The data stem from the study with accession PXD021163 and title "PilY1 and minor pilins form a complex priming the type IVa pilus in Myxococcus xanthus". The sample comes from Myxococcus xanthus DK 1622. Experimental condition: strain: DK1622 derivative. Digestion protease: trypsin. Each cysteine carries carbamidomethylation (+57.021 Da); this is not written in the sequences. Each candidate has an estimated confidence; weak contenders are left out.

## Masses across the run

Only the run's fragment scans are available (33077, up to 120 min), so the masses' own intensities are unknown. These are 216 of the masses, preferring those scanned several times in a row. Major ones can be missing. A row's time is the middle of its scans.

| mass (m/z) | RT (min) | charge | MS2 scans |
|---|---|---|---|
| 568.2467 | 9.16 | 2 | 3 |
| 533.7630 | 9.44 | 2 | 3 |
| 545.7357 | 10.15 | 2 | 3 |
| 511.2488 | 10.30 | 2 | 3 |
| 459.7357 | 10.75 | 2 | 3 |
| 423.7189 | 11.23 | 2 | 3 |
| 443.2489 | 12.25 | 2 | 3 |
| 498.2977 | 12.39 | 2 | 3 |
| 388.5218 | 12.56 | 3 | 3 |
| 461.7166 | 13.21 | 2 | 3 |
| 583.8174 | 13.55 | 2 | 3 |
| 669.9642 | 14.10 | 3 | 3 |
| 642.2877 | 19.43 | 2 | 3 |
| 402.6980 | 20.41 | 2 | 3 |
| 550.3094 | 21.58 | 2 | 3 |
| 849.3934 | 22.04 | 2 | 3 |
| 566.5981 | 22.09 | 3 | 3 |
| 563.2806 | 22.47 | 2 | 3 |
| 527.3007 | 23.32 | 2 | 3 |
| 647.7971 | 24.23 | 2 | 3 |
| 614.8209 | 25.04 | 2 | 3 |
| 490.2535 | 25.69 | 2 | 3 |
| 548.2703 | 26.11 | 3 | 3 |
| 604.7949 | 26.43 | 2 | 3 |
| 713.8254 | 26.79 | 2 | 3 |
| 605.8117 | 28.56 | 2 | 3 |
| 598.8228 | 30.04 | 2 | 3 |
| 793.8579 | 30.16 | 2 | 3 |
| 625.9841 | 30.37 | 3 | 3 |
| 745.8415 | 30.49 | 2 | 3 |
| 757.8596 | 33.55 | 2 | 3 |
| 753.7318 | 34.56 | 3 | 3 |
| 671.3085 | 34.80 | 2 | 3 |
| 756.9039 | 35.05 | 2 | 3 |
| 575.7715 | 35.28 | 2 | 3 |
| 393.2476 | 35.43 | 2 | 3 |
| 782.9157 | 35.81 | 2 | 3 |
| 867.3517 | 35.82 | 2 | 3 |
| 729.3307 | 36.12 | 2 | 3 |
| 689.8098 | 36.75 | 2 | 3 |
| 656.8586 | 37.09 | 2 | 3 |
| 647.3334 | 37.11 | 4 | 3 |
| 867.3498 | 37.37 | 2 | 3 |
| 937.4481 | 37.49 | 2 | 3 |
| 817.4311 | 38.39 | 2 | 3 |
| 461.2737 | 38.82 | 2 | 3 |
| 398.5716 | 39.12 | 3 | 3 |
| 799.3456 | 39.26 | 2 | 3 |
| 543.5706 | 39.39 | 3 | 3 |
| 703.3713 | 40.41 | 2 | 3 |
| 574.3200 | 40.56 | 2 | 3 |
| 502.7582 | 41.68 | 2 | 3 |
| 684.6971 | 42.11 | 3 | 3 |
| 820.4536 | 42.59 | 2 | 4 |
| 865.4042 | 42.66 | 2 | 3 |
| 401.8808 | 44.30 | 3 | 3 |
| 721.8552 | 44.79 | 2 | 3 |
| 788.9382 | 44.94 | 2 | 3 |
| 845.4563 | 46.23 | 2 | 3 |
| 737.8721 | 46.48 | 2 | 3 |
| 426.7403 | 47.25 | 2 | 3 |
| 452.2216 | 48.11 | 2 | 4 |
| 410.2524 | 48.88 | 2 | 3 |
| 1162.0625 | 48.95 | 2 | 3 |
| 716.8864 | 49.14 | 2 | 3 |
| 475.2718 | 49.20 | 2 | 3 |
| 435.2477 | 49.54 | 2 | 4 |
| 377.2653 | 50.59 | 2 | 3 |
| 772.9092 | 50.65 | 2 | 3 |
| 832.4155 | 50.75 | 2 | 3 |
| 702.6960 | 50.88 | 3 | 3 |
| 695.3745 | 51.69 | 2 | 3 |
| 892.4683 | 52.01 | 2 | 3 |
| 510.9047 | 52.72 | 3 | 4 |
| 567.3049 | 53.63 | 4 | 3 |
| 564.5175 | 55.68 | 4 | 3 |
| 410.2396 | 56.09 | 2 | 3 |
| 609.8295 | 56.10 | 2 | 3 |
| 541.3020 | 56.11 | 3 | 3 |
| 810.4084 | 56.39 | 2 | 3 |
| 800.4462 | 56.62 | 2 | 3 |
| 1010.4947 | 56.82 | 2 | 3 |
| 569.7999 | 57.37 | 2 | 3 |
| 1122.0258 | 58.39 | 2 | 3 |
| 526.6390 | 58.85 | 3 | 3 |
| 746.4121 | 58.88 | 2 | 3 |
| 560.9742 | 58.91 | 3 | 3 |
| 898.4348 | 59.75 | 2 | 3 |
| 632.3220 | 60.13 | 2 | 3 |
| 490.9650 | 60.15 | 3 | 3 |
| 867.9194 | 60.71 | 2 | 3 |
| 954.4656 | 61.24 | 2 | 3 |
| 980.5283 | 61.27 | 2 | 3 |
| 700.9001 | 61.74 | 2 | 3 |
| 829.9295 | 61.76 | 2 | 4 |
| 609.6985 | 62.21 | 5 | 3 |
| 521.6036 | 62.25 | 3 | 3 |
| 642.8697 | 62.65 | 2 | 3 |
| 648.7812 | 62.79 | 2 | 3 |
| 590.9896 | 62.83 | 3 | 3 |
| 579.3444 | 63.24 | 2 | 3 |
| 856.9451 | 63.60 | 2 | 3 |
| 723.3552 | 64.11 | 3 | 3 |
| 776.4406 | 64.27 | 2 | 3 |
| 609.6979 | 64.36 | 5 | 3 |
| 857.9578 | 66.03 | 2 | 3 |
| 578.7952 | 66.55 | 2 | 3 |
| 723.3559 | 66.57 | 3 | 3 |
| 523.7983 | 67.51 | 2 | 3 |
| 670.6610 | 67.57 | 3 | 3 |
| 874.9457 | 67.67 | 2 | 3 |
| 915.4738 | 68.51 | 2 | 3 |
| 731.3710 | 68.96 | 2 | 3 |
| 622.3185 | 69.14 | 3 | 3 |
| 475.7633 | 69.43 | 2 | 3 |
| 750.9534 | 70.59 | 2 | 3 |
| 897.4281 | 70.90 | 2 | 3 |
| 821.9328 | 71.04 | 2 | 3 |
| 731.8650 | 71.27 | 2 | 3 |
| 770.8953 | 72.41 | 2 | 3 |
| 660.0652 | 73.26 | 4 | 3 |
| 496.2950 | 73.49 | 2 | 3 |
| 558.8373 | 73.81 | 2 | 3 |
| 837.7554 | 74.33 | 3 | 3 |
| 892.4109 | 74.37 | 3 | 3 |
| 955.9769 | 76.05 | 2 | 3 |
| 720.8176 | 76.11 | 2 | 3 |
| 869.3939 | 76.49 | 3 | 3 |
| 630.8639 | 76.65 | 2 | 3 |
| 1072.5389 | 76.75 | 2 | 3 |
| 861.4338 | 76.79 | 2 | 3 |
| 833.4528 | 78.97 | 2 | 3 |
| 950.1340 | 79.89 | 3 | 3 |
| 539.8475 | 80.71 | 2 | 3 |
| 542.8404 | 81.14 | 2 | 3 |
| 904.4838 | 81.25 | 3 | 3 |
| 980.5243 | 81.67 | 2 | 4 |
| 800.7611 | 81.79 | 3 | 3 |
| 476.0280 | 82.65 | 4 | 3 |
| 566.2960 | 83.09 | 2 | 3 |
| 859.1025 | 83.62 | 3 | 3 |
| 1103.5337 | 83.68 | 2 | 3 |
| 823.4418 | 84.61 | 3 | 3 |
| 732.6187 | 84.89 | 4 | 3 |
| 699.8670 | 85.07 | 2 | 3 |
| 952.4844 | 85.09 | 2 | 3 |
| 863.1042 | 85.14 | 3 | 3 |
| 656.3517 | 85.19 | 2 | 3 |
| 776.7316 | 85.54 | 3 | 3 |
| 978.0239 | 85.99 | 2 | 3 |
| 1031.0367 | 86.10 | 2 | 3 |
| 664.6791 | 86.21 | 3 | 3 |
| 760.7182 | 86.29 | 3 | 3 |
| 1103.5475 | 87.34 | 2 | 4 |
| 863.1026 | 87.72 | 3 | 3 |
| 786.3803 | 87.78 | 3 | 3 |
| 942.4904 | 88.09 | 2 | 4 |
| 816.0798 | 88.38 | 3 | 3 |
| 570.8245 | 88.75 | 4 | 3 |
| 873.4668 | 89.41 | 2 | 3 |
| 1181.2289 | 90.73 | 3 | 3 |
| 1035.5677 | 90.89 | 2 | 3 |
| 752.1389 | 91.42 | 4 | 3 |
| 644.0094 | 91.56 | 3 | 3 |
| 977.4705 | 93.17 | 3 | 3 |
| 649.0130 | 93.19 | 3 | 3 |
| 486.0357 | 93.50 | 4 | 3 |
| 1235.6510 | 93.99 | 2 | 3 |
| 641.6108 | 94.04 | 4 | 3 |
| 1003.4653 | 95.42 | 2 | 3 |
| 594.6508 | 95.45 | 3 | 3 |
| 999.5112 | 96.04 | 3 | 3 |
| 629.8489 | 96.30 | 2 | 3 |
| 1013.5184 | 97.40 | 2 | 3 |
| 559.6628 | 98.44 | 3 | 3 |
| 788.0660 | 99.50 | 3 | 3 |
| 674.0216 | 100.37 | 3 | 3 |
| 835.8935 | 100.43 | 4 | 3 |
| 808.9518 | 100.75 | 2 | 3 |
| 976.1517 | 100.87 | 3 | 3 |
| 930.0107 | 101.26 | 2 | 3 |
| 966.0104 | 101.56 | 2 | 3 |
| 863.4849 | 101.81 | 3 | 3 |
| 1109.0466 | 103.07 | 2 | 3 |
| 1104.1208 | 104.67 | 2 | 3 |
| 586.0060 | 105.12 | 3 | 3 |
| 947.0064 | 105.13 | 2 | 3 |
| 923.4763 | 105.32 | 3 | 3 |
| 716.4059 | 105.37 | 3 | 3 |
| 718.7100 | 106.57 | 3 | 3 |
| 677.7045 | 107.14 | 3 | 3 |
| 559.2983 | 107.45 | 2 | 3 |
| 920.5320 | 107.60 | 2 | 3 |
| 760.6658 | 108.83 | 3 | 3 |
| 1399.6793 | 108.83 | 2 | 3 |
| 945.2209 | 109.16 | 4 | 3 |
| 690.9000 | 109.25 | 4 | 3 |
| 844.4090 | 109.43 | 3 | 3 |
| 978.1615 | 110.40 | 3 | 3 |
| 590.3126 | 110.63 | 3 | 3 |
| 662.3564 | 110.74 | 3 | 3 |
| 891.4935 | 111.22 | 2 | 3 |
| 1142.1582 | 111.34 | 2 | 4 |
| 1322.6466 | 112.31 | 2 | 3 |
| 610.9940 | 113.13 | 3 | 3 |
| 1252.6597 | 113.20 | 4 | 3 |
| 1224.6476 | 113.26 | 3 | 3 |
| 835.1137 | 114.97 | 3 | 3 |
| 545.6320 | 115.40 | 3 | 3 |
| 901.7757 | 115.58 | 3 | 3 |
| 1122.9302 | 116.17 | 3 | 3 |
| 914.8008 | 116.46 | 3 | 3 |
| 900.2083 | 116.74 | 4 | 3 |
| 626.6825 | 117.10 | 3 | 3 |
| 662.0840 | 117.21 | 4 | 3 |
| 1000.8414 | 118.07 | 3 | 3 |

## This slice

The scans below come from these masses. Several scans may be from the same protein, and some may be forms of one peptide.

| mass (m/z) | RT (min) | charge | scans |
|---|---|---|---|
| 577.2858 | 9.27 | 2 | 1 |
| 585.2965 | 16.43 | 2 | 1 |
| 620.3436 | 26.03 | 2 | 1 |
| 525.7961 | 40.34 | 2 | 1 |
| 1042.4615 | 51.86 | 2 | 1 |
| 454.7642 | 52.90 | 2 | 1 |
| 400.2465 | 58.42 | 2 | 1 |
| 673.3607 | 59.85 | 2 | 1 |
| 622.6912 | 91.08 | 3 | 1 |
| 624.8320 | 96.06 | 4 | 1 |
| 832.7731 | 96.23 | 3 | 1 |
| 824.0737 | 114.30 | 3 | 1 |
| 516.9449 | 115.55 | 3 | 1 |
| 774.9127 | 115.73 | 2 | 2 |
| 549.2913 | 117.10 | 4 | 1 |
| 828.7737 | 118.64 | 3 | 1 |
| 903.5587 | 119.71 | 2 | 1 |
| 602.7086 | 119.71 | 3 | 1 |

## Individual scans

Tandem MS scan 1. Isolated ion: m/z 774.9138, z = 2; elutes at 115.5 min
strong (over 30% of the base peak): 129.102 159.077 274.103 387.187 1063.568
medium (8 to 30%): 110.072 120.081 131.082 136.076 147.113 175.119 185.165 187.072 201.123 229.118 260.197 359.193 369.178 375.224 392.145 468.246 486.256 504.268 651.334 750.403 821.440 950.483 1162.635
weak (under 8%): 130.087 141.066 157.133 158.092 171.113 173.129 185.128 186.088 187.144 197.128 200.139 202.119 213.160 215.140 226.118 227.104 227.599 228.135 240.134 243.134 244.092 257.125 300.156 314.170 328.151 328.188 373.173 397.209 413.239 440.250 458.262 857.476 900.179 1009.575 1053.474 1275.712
Possible peptides:
1. SADLVIEAVFEDLK (almost certain, 99%)
Source protein: enoyl-CoA hydratase (fadJ, Q1D1F2)
Annotation:
mz,ion
120.08,imm F
129.10,y1-H2O
130.09,y1-NH3
131.08,a2
141.07,b2-H2O
147.11,y1
159.08,b2
171.11,internal-AV
185.17,internal-LV-CO
187.07,internal-AD
201.12,internal-DL-CO
213.16,internal-LV
215.14,internal-IE-CO
229.12,internal-DL
243.13,internal-IE
260.20,y2
274.10,b3
300.16,internal-ADL
314.17,internal-IEA
328.19,internal-DLV
359.19,a4
369.18,b4-H2O
375.22,y3
387.19,b4
392.15,internal-FED
413.24,internal-VIEA
458.26,a5
468.25,b5-H2O
486.26,b5
504.27,y4
651.33,y5
750.40,y6
821.44,y7
950.48,y8
1063.57,y9
1162.64,y10
1275.71,y11

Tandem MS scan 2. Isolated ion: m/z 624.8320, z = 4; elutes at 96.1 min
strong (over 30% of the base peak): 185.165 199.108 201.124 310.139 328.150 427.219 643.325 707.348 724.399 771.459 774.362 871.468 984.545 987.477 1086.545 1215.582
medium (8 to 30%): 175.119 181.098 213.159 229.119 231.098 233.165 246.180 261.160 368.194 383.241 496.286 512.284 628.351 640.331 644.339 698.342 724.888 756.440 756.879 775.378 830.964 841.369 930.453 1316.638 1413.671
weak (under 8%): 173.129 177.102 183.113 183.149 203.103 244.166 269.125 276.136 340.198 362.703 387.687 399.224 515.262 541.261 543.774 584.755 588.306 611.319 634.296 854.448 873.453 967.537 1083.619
Possible peptides:
1. DLKPGNVFLVPTEVGGVMMEHVK (almost certain, 99%)
Source protein: Serine/threonine protein kinase (MXAN_0871, Q1DDZ1)
Annotation:
mz,ion
181.10,internal-PT-H2O
185.17,internal-LV-CO
199.11,internal-PT
201.12,a2
203.10,internal-TE-CO
213.16,internal-LV
229.12,b2
231.10,internal-TE
233.17,internal-FL-CO
246.18,y2
261.16,internal-FL
269.13,internal-PGN
310.14,internal-PTE-H2O
328.15,internal-PTE
362.70,b7++
368.19,internal-PGNV
383.24,y3
387.69,y6++
427.22,internal-VPTE
512.28,y4
515.26,internal-PGNVF
541.26,internal-PTEVGG
543.77,y10++
643.33,y5
698.34,y13-H2O++
707.35,y13++
724.40,b7
756.88,y14++
774.36,y6
854.45,b8-NH3
871.47,b8
930.45,y8
984.55,b9
987.48,y9
1083.62,b10
1086.55,y10
1215.58,y11
1316.64,y12

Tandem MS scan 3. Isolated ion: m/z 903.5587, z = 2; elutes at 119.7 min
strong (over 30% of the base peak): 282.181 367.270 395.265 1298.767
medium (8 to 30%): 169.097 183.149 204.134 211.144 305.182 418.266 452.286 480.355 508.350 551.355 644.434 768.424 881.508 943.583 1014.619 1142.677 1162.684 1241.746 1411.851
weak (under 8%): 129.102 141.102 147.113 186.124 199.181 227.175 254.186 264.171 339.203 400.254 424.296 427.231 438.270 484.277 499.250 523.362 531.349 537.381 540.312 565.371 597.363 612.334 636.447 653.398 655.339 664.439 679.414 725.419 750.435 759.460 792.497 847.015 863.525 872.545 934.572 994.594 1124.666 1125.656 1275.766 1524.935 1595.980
Possible peptides:
1. LPALIGVQAALDLILTGK (almost certain, 99%)
Source protein: enoyl-CoA hydratase (fadJ, Q1D1F2)
Annotation:
mz,ion
129.10,y1-H2O
141.10,internal-PA-CO
147.11,y1
169.10,internal-PA
183.15,a2
186.12,y2-H2O
199.18,internal-LI-CO
204.13,y2
211.14,b2
227.18,internal-LI
254.19,a3
264.17,b3-H2O
282.18,b3
305.18,y3
367.27,a4
395.27,b4
400.25,y4-H2O
418.27,y4
452.29,internal-PALIG
480.36,a5
508.35,b5
531.35,y5
551.36,internal-PALIGV
565.37,b6
636.45,a7
644.43,y6
664.44,b7
759.46,y7
792.50,b8
847.02,y17++
872.55,y8
934.57,b10
943.58,y9
1014.62,y10
1124.67,y11-H2O
1125.66,y11-NH3
1142.68,y11
1162.68,b12
1241.75,y12
1275.77,b13
1298.77,y13
1411.85,y14
1524.94,y15
1595.98,y16

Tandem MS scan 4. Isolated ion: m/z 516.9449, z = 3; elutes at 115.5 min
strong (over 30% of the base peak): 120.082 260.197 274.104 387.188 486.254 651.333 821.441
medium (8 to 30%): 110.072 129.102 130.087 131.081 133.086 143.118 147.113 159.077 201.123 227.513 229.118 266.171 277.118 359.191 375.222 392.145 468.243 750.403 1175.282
Same neutral mass as scan 1, at another charge and at about the same time. Recurring here: scan 1's b4, b5, y1, y2, y3, y5, y6 and y7.
Possible peptides:
1. SADLVIEAVFEDLK (almost certain, 99%)
Source protein: enoyl-CoA hydratase (fadJ, Q1D1F2)
Annotation:
mz,ion
120.08,imm F
129.10,y1-H2O
130.09,y1-NH3
131.08,a2
147.11,y1
159.08,b2
201.12,internal-DL-CO
229.12,internal-DL
260.20,y2
274.10,b3
277.12,internal-FE
359.19,a4
375.22,y3
387.19,b4
392.15,internal-FED
468.24,b5-H2O
486.25,b5
651.33,y5
750.40,y6
821.44,y7

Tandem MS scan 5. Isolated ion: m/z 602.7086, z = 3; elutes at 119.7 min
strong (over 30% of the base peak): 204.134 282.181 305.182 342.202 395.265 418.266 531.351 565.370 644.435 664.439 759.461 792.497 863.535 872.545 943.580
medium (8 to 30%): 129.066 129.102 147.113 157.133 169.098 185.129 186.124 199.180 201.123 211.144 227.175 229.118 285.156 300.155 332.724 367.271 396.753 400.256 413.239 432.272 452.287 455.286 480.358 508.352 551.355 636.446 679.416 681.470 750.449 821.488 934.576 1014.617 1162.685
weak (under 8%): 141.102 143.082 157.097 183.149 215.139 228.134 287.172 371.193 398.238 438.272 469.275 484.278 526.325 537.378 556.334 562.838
The same neutral mass as scan 3, at another charge and at about the same time. Recurring here: scan 3's y3, y4, y5, y6, y7, y8, y9 and y10.
Possible peptides:
1. LPALIGVQAALDLILTGK (highly likely, 90%)
2. PLALIGVQAALDLILTGK (less likely, 5%)
The order of two neighbouring residues is in doubt.
Source protein: enoyl-CoA hydratase (fadJ, Q1D1F2)
Annotation under the best match:
mz,ion
129.10,y1-H2O
141.10,internal-PA-CO
143.08,internal-AA
147.11,y1
157.10,internal-GV
157.13,internal-AL-CO
169.10,internal-PA
183.15,a2
185.13,internal-AL
186.12,y2-H2O
199.18,internal-LI-CO
201.12,y4-NH3++
204.13,y2
211.14,b2
215.14,internal-LT
227.18,internal-LI
228.13,internal-VQ
229.12,internal-LD
282.18,b3
285.16,internal-GVQ
287.17,y3-H2O
300.16,internal-ALD
305.18,y3
342.20,internal-LDL
367.27,a4
371.19,internal-AALD
395.27,b4
398.24,internal-IGVQ
400.26,y4-H2O
413.24,internal-ALDL
418.27,y4
452.29,internal-PALIG
455.29,internal-LDLI
480.36,a5
508.35,b5
531.35,y5
537.38,a6
551.36,internal-PALIGV
562.84,y11-H2O++
565.37,b6
636.45,a7
644.44,y6
664.44,b7
759.46,y7
792.50,b8
863.54,b9
872.55,y8
934.58,b10
943.58,y9
1014.62,y10
1162.69,b12

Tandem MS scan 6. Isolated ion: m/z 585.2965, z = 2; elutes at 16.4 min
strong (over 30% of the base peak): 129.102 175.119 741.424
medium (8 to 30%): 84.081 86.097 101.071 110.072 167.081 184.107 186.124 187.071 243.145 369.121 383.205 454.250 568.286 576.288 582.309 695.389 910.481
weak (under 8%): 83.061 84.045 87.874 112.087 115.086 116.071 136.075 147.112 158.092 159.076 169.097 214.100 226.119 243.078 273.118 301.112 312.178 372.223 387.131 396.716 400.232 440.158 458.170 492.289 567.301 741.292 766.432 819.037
Possible peptides:
1. QMGSALQAAHR (almost certain, 99%)
Source protein: Serine/threonine protein kinase (MXAN_0871, Q1DDZ1)
Annotation:
mz,ion
84.05,imm Q-NH3
86.10,imm L/I
101.07,a1
110.07,imm H
112.09,imm R-NH3
158.09,y1-NH3
175.12,y1
243.08,b2-NH3
312.18,y2
387.13,b4-NH3
454.25,y4
458.17,b5-NH3
576.29,prec-H2O++
582.31,y5
695.39,y6
766.43,y7
910.48,y9

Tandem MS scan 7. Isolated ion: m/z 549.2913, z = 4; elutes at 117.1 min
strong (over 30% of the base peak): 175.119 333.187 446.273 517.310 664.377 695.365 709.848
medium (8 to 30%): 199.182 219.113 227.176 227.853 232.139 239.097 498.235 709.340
Possible peptides:
1. RPEDRFPDVASFIFALTGR (highly likely, 90%)
Source protein: Serine/threonine protein kinase (MXAN_0871, Q1DDZ1)
Annotation:
mz,ion
175.12,y1
219.11,internal-FA
232.14,y2
333.19,y3
446.27,y4
498.24,b4
517.31,y5
664.38,y6
709.34,b12++

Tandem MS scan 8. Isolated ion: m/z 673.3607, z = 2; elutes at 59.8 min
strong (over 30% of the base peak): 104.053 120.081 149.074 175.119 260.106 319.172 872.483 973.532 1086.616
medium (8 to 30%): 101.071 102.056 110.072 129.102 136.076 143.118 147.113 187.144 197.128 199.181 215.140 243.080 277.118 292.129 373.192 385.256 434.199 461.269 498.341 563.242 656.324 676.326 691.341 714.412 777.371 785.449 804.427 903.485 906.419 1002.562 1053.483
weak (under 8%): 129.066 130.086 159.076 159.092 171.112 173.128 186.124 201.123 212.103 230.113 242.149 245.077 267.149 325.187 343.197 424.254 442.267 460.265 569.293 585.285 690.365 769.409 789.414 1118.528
Possible peptides:
1. MQLTSASELPLR (almost certain, 99%)
Source protein: Acetyltransferase, GNAT family (MXAN_2615, Q1D939)
Annotation:
mz,ion
101.07,imm Q
102.06,imm E
104.05,imm M
175.12,y1
243.08,b2-NH3
260.11,b2
373.19,b3
385.26,y3
498.34,y4
714.41,y6
785.45,y7
872.48,y8
973.53,y9
1086.62,y10
Likely co-fragmented peptide: AGTLVVISSVAGDR (2+), giving b2 129.07, b3 230.11, b4 343.20, b5 442.27, y7 691.34, y9 903.49, y10 1002.56

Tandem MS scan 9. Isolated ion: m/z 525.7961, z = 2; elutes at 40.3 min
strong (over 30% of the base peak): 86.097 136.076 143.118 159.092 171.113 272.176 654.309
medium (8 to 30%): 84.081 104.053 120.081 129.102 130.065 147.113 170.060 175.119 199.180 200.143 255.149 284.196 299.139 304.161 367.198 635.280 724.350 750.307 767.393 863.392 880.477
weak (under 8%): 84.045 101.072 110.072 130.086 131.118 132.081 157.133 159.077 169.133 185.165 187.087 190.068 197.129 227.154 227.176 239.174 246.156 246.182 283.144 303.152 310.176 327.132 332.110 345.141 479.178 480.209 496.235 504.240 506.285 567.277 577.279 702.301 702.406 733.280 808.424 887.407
Possible peptides:
1. AVLISAEGYK (almost certain, 99%)
Source protein: Penicillin-binding protein 1A (MXAN_5911, Q1CZX5)
Annotation:
mz,ion
84.05,imm E-H2O
84.08,imm K-NH3
86.10,imm L/I
129.10,y1-H2O
130.09,y1-NH3
136.08,imm Y
143.12,a2
147.11,y1
159.08,internal-SA
171.11,b2
199.18,internal-LI-CO
227.18,internal-LI
284.20,b3
310.18,y2
345.14,internal-SAEG
367.20,y3
496.24,y4
567.28,y5
654.31,y6
767.39,y7
880.48,y8

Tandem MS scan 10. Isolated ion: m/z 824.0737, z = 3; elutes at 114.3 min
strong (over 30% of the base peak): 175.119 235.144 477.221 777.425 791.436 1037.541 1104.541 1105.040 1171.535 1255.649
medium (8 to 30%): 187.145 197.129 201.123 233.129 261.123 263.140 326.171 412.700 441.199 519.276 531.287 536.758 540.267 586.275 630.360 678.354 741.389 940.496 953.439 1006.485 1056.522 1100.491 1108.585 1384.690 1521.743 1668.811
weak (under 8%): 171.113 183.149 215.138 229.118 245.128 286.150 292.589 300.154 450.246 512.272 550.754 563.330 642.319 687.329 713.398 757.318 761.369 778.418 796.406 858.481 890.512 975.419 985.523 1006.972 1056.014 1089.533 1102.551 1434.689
Possible peptides:
1. VYPVEDVFHEFAPYFVEQVR (almost certain, 99%)
Source protein: Penicillin-binding protein 1A (MXAN_5911, Q1CZX5)
Annotation:
mz,ion
175.12,y1
197.13,internal-PV
201.12,internal-VE-CO
229.12,internal-VE
233.13,internal-YP-CO
235.14,a2
245.13,b2-H2O
261.12,internal-YP
263.14,b2
326.17,internal-PVE
441.20,internal-PVED
519.28,y8++
531.29,y4
540.27,internal-PVEDV
630.36,y5
761.37,y12++
777.43,y6
940.50,y7
1006.49,y16++
1037.54,y8
1056.01,y17++
1056.52,y17++ isotope
1104.54,y18++
1105.04,y18++ isotope
1108.59,y9
1255.65,y10
1384.69,y11
1521.74,y12
1668.81,y13

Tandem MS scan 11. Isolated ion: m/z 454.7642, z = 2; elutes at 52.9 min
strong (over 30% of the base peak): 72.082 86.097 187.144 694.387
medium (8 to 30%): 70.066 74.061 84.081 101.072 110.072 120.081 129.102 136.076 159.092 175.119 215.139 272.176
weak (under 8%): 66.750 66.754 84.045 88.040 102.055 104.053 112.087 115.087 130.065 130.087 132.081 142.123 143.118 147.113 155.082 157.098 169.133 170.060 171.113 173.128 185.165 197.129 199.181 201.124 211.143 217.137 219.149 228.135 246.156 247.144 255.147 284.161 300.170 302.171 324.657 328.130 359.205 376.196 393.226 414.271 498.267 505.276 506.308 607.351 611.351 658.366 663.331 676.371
Possible peptides:
1. TLSTLFAR (almost certain, 99%)
Source protein: Acetyltransferase, GNAT family (MXAN_2615, Q1D939)
Annotation:
mz,ion
74.06,a1
86.10,imm L/I
112.09,imm R-NH3
120.08,imm F
173.13,internal-LS-CO
175.12,y1
187.14,a2
197.13,b2-H2O
201.12,internal-LS
215.14,b2
246.16,y2
284.16,b3-H2O
302.17,b3
376.20,y3-NH3
393.23,y3
506.31,y4
607.35,y5
676.37,y6-H2O
694.39,y6

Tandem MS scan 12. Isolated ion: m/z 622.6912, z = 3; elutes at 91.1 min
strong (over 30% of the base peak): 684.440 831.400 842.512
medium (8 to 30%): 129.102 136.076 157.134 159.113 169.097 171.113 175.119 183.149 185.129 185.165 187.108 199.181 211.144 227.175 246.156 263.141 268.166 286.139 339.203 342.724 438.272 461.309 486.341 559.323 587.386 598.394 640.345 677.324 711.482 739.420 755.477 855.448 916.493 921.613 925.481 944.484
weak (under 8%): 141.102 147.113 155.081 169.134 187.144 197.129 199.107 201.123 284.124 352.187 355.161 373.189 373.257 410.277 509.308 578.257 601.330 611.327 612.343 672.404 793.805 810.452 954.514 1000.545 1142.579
Possible peptides:
1. LGPAVAMVADVSAPTLVVR (almost certain, 99%)
Source protein: Acetyltransferase, GNAT family (MXAN_2615, Q1D939)
Annotation:
mz,ion
141.10,internal-PA-CO
155.08,internal-GP
159.11,internal-VS-CO
169.10,internal-PA
171.11,b2
175.12,y1
187.11,internal-VS
199.11,internal-PT
268.17,b3
286.14,internal-VAD
339.20,b4
342.72,y6++
373.19,internal-AVAM
373.26,y3
410.28,a5
438.27,b5
486.34,y4
509.31,b6
587.39,y5
640.35,b7
684.44,y6
739.42,b8
755.48,y7
810.45,b9
842.51,y8
925.48,b10
Likely co-fragmented peptide: REYEVPGIPILPVVGVK (3+), giving y1 147.11, b4 578.26, y6 598.39, b5 677.32, b7 831.40, y9 921.61, b8 944.48

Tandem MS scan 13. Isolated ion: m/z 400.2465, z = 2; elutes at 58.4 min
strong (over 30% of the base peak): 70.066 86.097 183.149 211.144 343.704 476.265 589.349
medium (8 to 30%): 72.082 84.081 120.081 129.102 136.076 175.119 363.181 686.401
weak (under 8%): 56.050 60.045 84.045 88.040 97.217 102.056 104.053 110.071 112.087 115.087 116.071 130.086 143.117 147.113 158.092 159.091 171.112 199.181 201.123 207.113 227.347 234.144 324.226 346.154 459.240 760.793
Possible peptides:
1. LPLLGMR (almost certain, 99%)
Source protein: Penicillin-binding protein 1A (MXAN_5911, Q1CZX5)
Annotation:
mz,ion
70.07,imm P
86.10,imm L/I
104.05,imm M
112.09,imm R-NH3
143.12,internal-LG-CO
158.09,y1-NH3
171.11,internal-LG
175.12,y1
183.15,a2
211.14,b2
324.23,b3
343.70,y6++
346.15,y3-NH3
363.18,y3
459.24,y4-NH3
476.27,y4
589.35,y5
686.40,y6

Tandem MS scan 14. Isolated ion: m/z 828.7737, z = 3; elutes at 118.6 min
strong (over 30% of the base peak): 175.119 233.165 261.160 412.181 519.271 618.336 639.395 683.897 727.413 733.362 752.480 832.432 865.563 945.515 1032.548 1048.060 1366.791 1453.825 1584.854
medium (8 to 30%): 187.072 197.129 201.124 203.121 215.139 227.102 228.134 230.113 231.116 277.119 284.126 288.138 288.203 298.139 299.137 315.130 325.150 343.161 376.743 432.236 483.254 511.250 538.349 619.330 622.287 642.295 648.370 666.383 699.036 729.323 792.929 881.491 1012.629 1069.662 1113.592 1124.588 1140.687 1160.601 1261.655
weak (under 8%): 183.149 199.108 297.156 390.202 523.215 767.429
Possible peptides:
1. LFEPGEQVMSPEAGFILTHLLR (almost certain, 99%)
Source protein: Penicillin-binding protein 1A (MXAN_5911, Q1CZX5)
Annotation:
mz,ion
175.12,y1
187.07,internal-GE
197.13,internal-LT-H2O
199.11,internal-EP-CO
203.12,internal-VM-CO
215.14,internal-LT
227.10,internal-EP
228.13,internal-QV
231.12,internal-VM
233.17,a2
261.16,b2
277.12,internal-FE
284.13,internal-EPG
288.20,y2
298.14,internal-PEA
315.13,internal-GEQ
376.74,y6++
390.20,b3
412.18,internal-PGEQ
511.25,internal-PGEQV
538.35,y4
639.40,y5
642.30,internal-PGEQVM
683.90,y12++
699.04,y19+++
727.41,y13++
752.48,y6
792.93,y14++
865.56,y7
1012.63,y8
1048.06,y19++
1069.66,y9
1140.69,y10
1366.79,y12
1453.83,y13
1584.85,y14

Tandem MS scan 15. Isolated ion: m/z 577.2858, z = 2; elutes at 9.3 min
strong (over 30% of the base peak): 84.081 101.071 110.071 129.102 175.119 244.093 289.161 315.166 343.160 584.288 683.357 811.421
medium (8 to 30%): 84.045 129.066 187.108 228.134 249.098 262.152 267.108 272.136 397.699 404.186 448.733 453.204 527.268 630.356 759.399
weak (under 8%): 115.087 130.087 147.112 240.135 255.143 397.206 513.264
Possible peptides:
1. GADVQVGGHTGR (highly likely, 90%)
Source protein: Penicillin-binding protein 1A (MXAN_5911, Q1CZX5)
Annotation:
mz,ion
84.05,imm Q-NH3
101.07,a2
110.07,imm H
129.07,b2
175.12,y1
228.13,internal-VQ
244.09,b3
315.17,a4
343.16,b4
397.21,y8-H2O++
397.70,y8-NH3++
513.26,y10++
527.27,y5
584.29,y6
683.36,y7
811.42,y8

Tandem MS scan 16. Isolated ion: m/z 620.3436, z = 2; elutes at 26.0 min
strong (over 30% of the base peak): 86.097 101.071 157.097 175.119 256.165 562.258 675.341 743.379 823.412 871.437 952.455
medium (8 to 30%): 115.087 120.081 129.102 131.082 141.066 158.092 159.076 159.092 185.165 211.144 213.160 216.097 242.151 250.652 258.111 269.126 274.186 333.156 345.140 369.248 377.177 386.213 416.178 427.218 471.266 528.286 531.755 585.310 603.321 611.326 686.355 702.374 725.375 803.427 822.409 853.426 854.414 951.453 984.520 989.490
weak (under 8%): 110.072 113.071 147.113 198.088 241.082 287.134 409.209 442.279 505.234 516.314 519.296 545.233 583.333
Possible peptides:
1. GVVLQGTGGPAQR (almost certain, 99%)
Source protein: Penicillin-binding protein 1A (MXAN_5911, Q1CZX5)
Annotation:
mz,ion
86.10,imm L/I
101.07,imm Q
129.10,a2
157.10,b2
158.09,y1-NH3
175.12,y1
185.17,internal-VL-CO
198.09,internal-GTG-H2O
213.16,internal-VL
216.10,internal-GTG
242.15,internal-LQ
256.17,b3
369.25,b4
427.22,y9-H2O++
471.27,y4
528.29,y5
585.31,y6
686.36,y7
725.38,y8-H2O
743.38,y8
853.43,y9-H2O
854.41,y9-NH3
871.44,y9
984.52,y10
Likely co-fragmented peptide: ASQEFLGQSDR (2+), giving b2 159.08, b3 287.13, y3 377.18, b4 416.18, y4 505.23, y5 562.26, y6 675.34, y7 822.41, y8 951.45

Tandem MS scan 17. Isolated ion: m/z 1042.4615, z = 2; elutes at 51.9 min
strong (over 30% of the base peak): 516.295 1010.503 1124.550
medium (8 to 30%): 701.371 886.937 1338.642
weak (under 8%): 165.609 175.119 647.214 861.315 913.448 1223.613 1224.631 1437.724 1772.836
Possible peptides:
1. GTEDEDVDVNPPDANPPFR (almost certain, 99%)
Source protein: Serine/threonine protein kinase (MXAN_0871, Q1DDZ1)
Annotation:
mz,ion
175.12,y1
516.30,y4
647.21,b6
701.37,y6
861.32,b8
913.45,y8
1010.50,y9
1124.55,y10
1223.61,y11
1338.64,y12
1437.72,y13

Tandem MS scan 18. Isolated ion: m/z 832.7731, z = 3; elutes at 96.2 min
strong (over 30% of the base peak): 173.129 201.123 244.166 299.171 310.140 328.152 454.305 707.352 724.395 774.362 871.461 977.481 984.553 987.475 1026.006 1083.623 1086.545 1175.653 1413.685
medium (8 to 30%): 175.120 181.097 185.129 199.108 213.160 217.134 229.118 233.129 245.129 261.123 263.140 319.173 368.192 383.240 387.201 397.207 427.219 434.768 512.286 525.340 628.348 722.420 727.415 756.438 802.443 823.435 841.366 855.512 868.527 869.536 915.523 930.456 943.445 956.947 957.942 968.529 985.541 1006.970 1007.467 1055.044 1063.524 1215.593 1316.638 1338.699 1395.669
The same neutral mass as scan 2, at another charge and at about the same time. Shared peaks include that scan's y4, y6, y8, y9, y10, y11, y12 and y13++.
Possible peptides:
1. DLKPGNVFLVPTEVGGVMMEHVK (almost certain, 99%)
Source protein: Serine/threonine protein kinase (MXAN_0871, Q1DDZ1)
Annotation:
mz,ion
201.12,a2
229.12,b2
310.14,internal-PTE-H2O
328.15,internal-PTE
368.19,internal-PGNV
383.24,y3
427.22,internal-VPTE
512.29,y4
628.35,internal-PGNVFL
707.35,y13++
724.40,b7
774.36,y6
871.46,b8
930.46,y8
984.55,b9
987.48,y9
1083.62,b10
1086.55,y10
1215.59,y11
1316.64,y12
1395.67,y13-H2O
1413.69,y13

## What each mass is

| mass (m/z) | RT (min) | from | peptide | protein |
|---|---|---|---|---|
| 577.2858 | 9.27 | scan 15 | GADVQVGGHTGR | Penicillin-binding protein 1A (Q1CZX5) |
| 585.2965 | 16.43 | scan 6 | QMGSALQAAHR | Serine/threonine protein kinase (Q1DDZ1) |
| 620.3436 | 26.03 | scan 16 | GVVLQGTGGPAQR | Penicillin-binding protein 1A (Q1CZX5) |
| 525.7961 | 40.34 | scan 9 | AVLISAEGYK | Penicillin-binding protein 1A (Q1CZX5) |
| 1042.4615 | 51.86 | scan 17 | GTEDEDVDVNPPDANPPFR | Serine/threonine protein kinase (Q1DDZ1) |
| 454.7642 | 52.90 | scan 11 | TLSTLFAR | Acetyltransferase, GNAT family (Q1D939) |
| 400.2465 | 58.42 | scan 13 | LPLLGMR | Penicillin-binding protein 1A (Q1CZX5) |
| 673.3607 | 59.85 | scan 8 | MQLTSASELPLR | Acetyltransferase, GNAT family (Q1D939) |
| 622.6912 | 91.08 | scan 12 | LGPAVAMVADVSAPTLVVR | Acetyltransferase, GNAT family (Q1D939) |
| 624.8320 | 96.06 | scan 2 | DLKPGNVFLVPTEVGGVMMEHVK | Serine/threonine protein kinase (Q1DDZ1) |
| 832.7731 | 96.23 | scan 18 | DLKPGNVFLVPTEVGGVMMEHVK | Serine/threonine protein kinase (Q1DDZ1) |
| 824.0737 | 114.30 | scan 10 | VYPVEDVFHEFAPYFVEQVR | Penicillin-binding protein 1A (Q1CZX5) |
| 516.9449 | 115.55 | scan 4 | SADLVIEAVFEDLK | fadJ |
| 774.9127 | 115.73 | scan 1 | SADLVIEAVFEDLK | fadJ |
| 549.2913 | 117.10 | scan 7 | RPEDRFPDVASFIFALTGR | Serine/threonine protein kinase (Q1DDZ1) |
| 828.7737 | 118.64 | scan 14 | LFEPGEQVMSPEAGFILTHLLR | Penicillin-binding protein 1A (Q1CZX5) |
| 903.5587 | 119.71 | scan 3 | LPALIGVQAALDLILTGK | fadJ |
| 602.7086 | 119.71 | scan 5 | LPALIGVQAALDLILTGK | fadJ |

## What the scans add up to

- Scans 1, 3, 4 and 5: 2 peptides of enoyl-CoA hydratase (fadJ, Q1D1F2). These scans cover residues 161-178 and 429-442 of its 746 residues.
- Scans 2, 6, 7, 17 and 18: 4 peptides of Serine/threonine protein kinase (MXAN_0871, Q1DDZ1). These scans cover residues 126-136, 143-165, 272-290 and 330-348 of its 580 residues.
- Scans 8, 11 and 12: 3 peptides of Acetyltransferase, GNAT family (MXAN_2615, Q1D939). These scans cover residues 1-20 and 187-205 of its 273 residues.
- Scans 9, 10, 13, 14, 15 and 16: 6 peptides of Penicillin-binding protein 1A (MXAN_5911, Q1CZX5). These scans cover residues 144-153, 273-292, 388-406 and 678-712 of its 843 residues.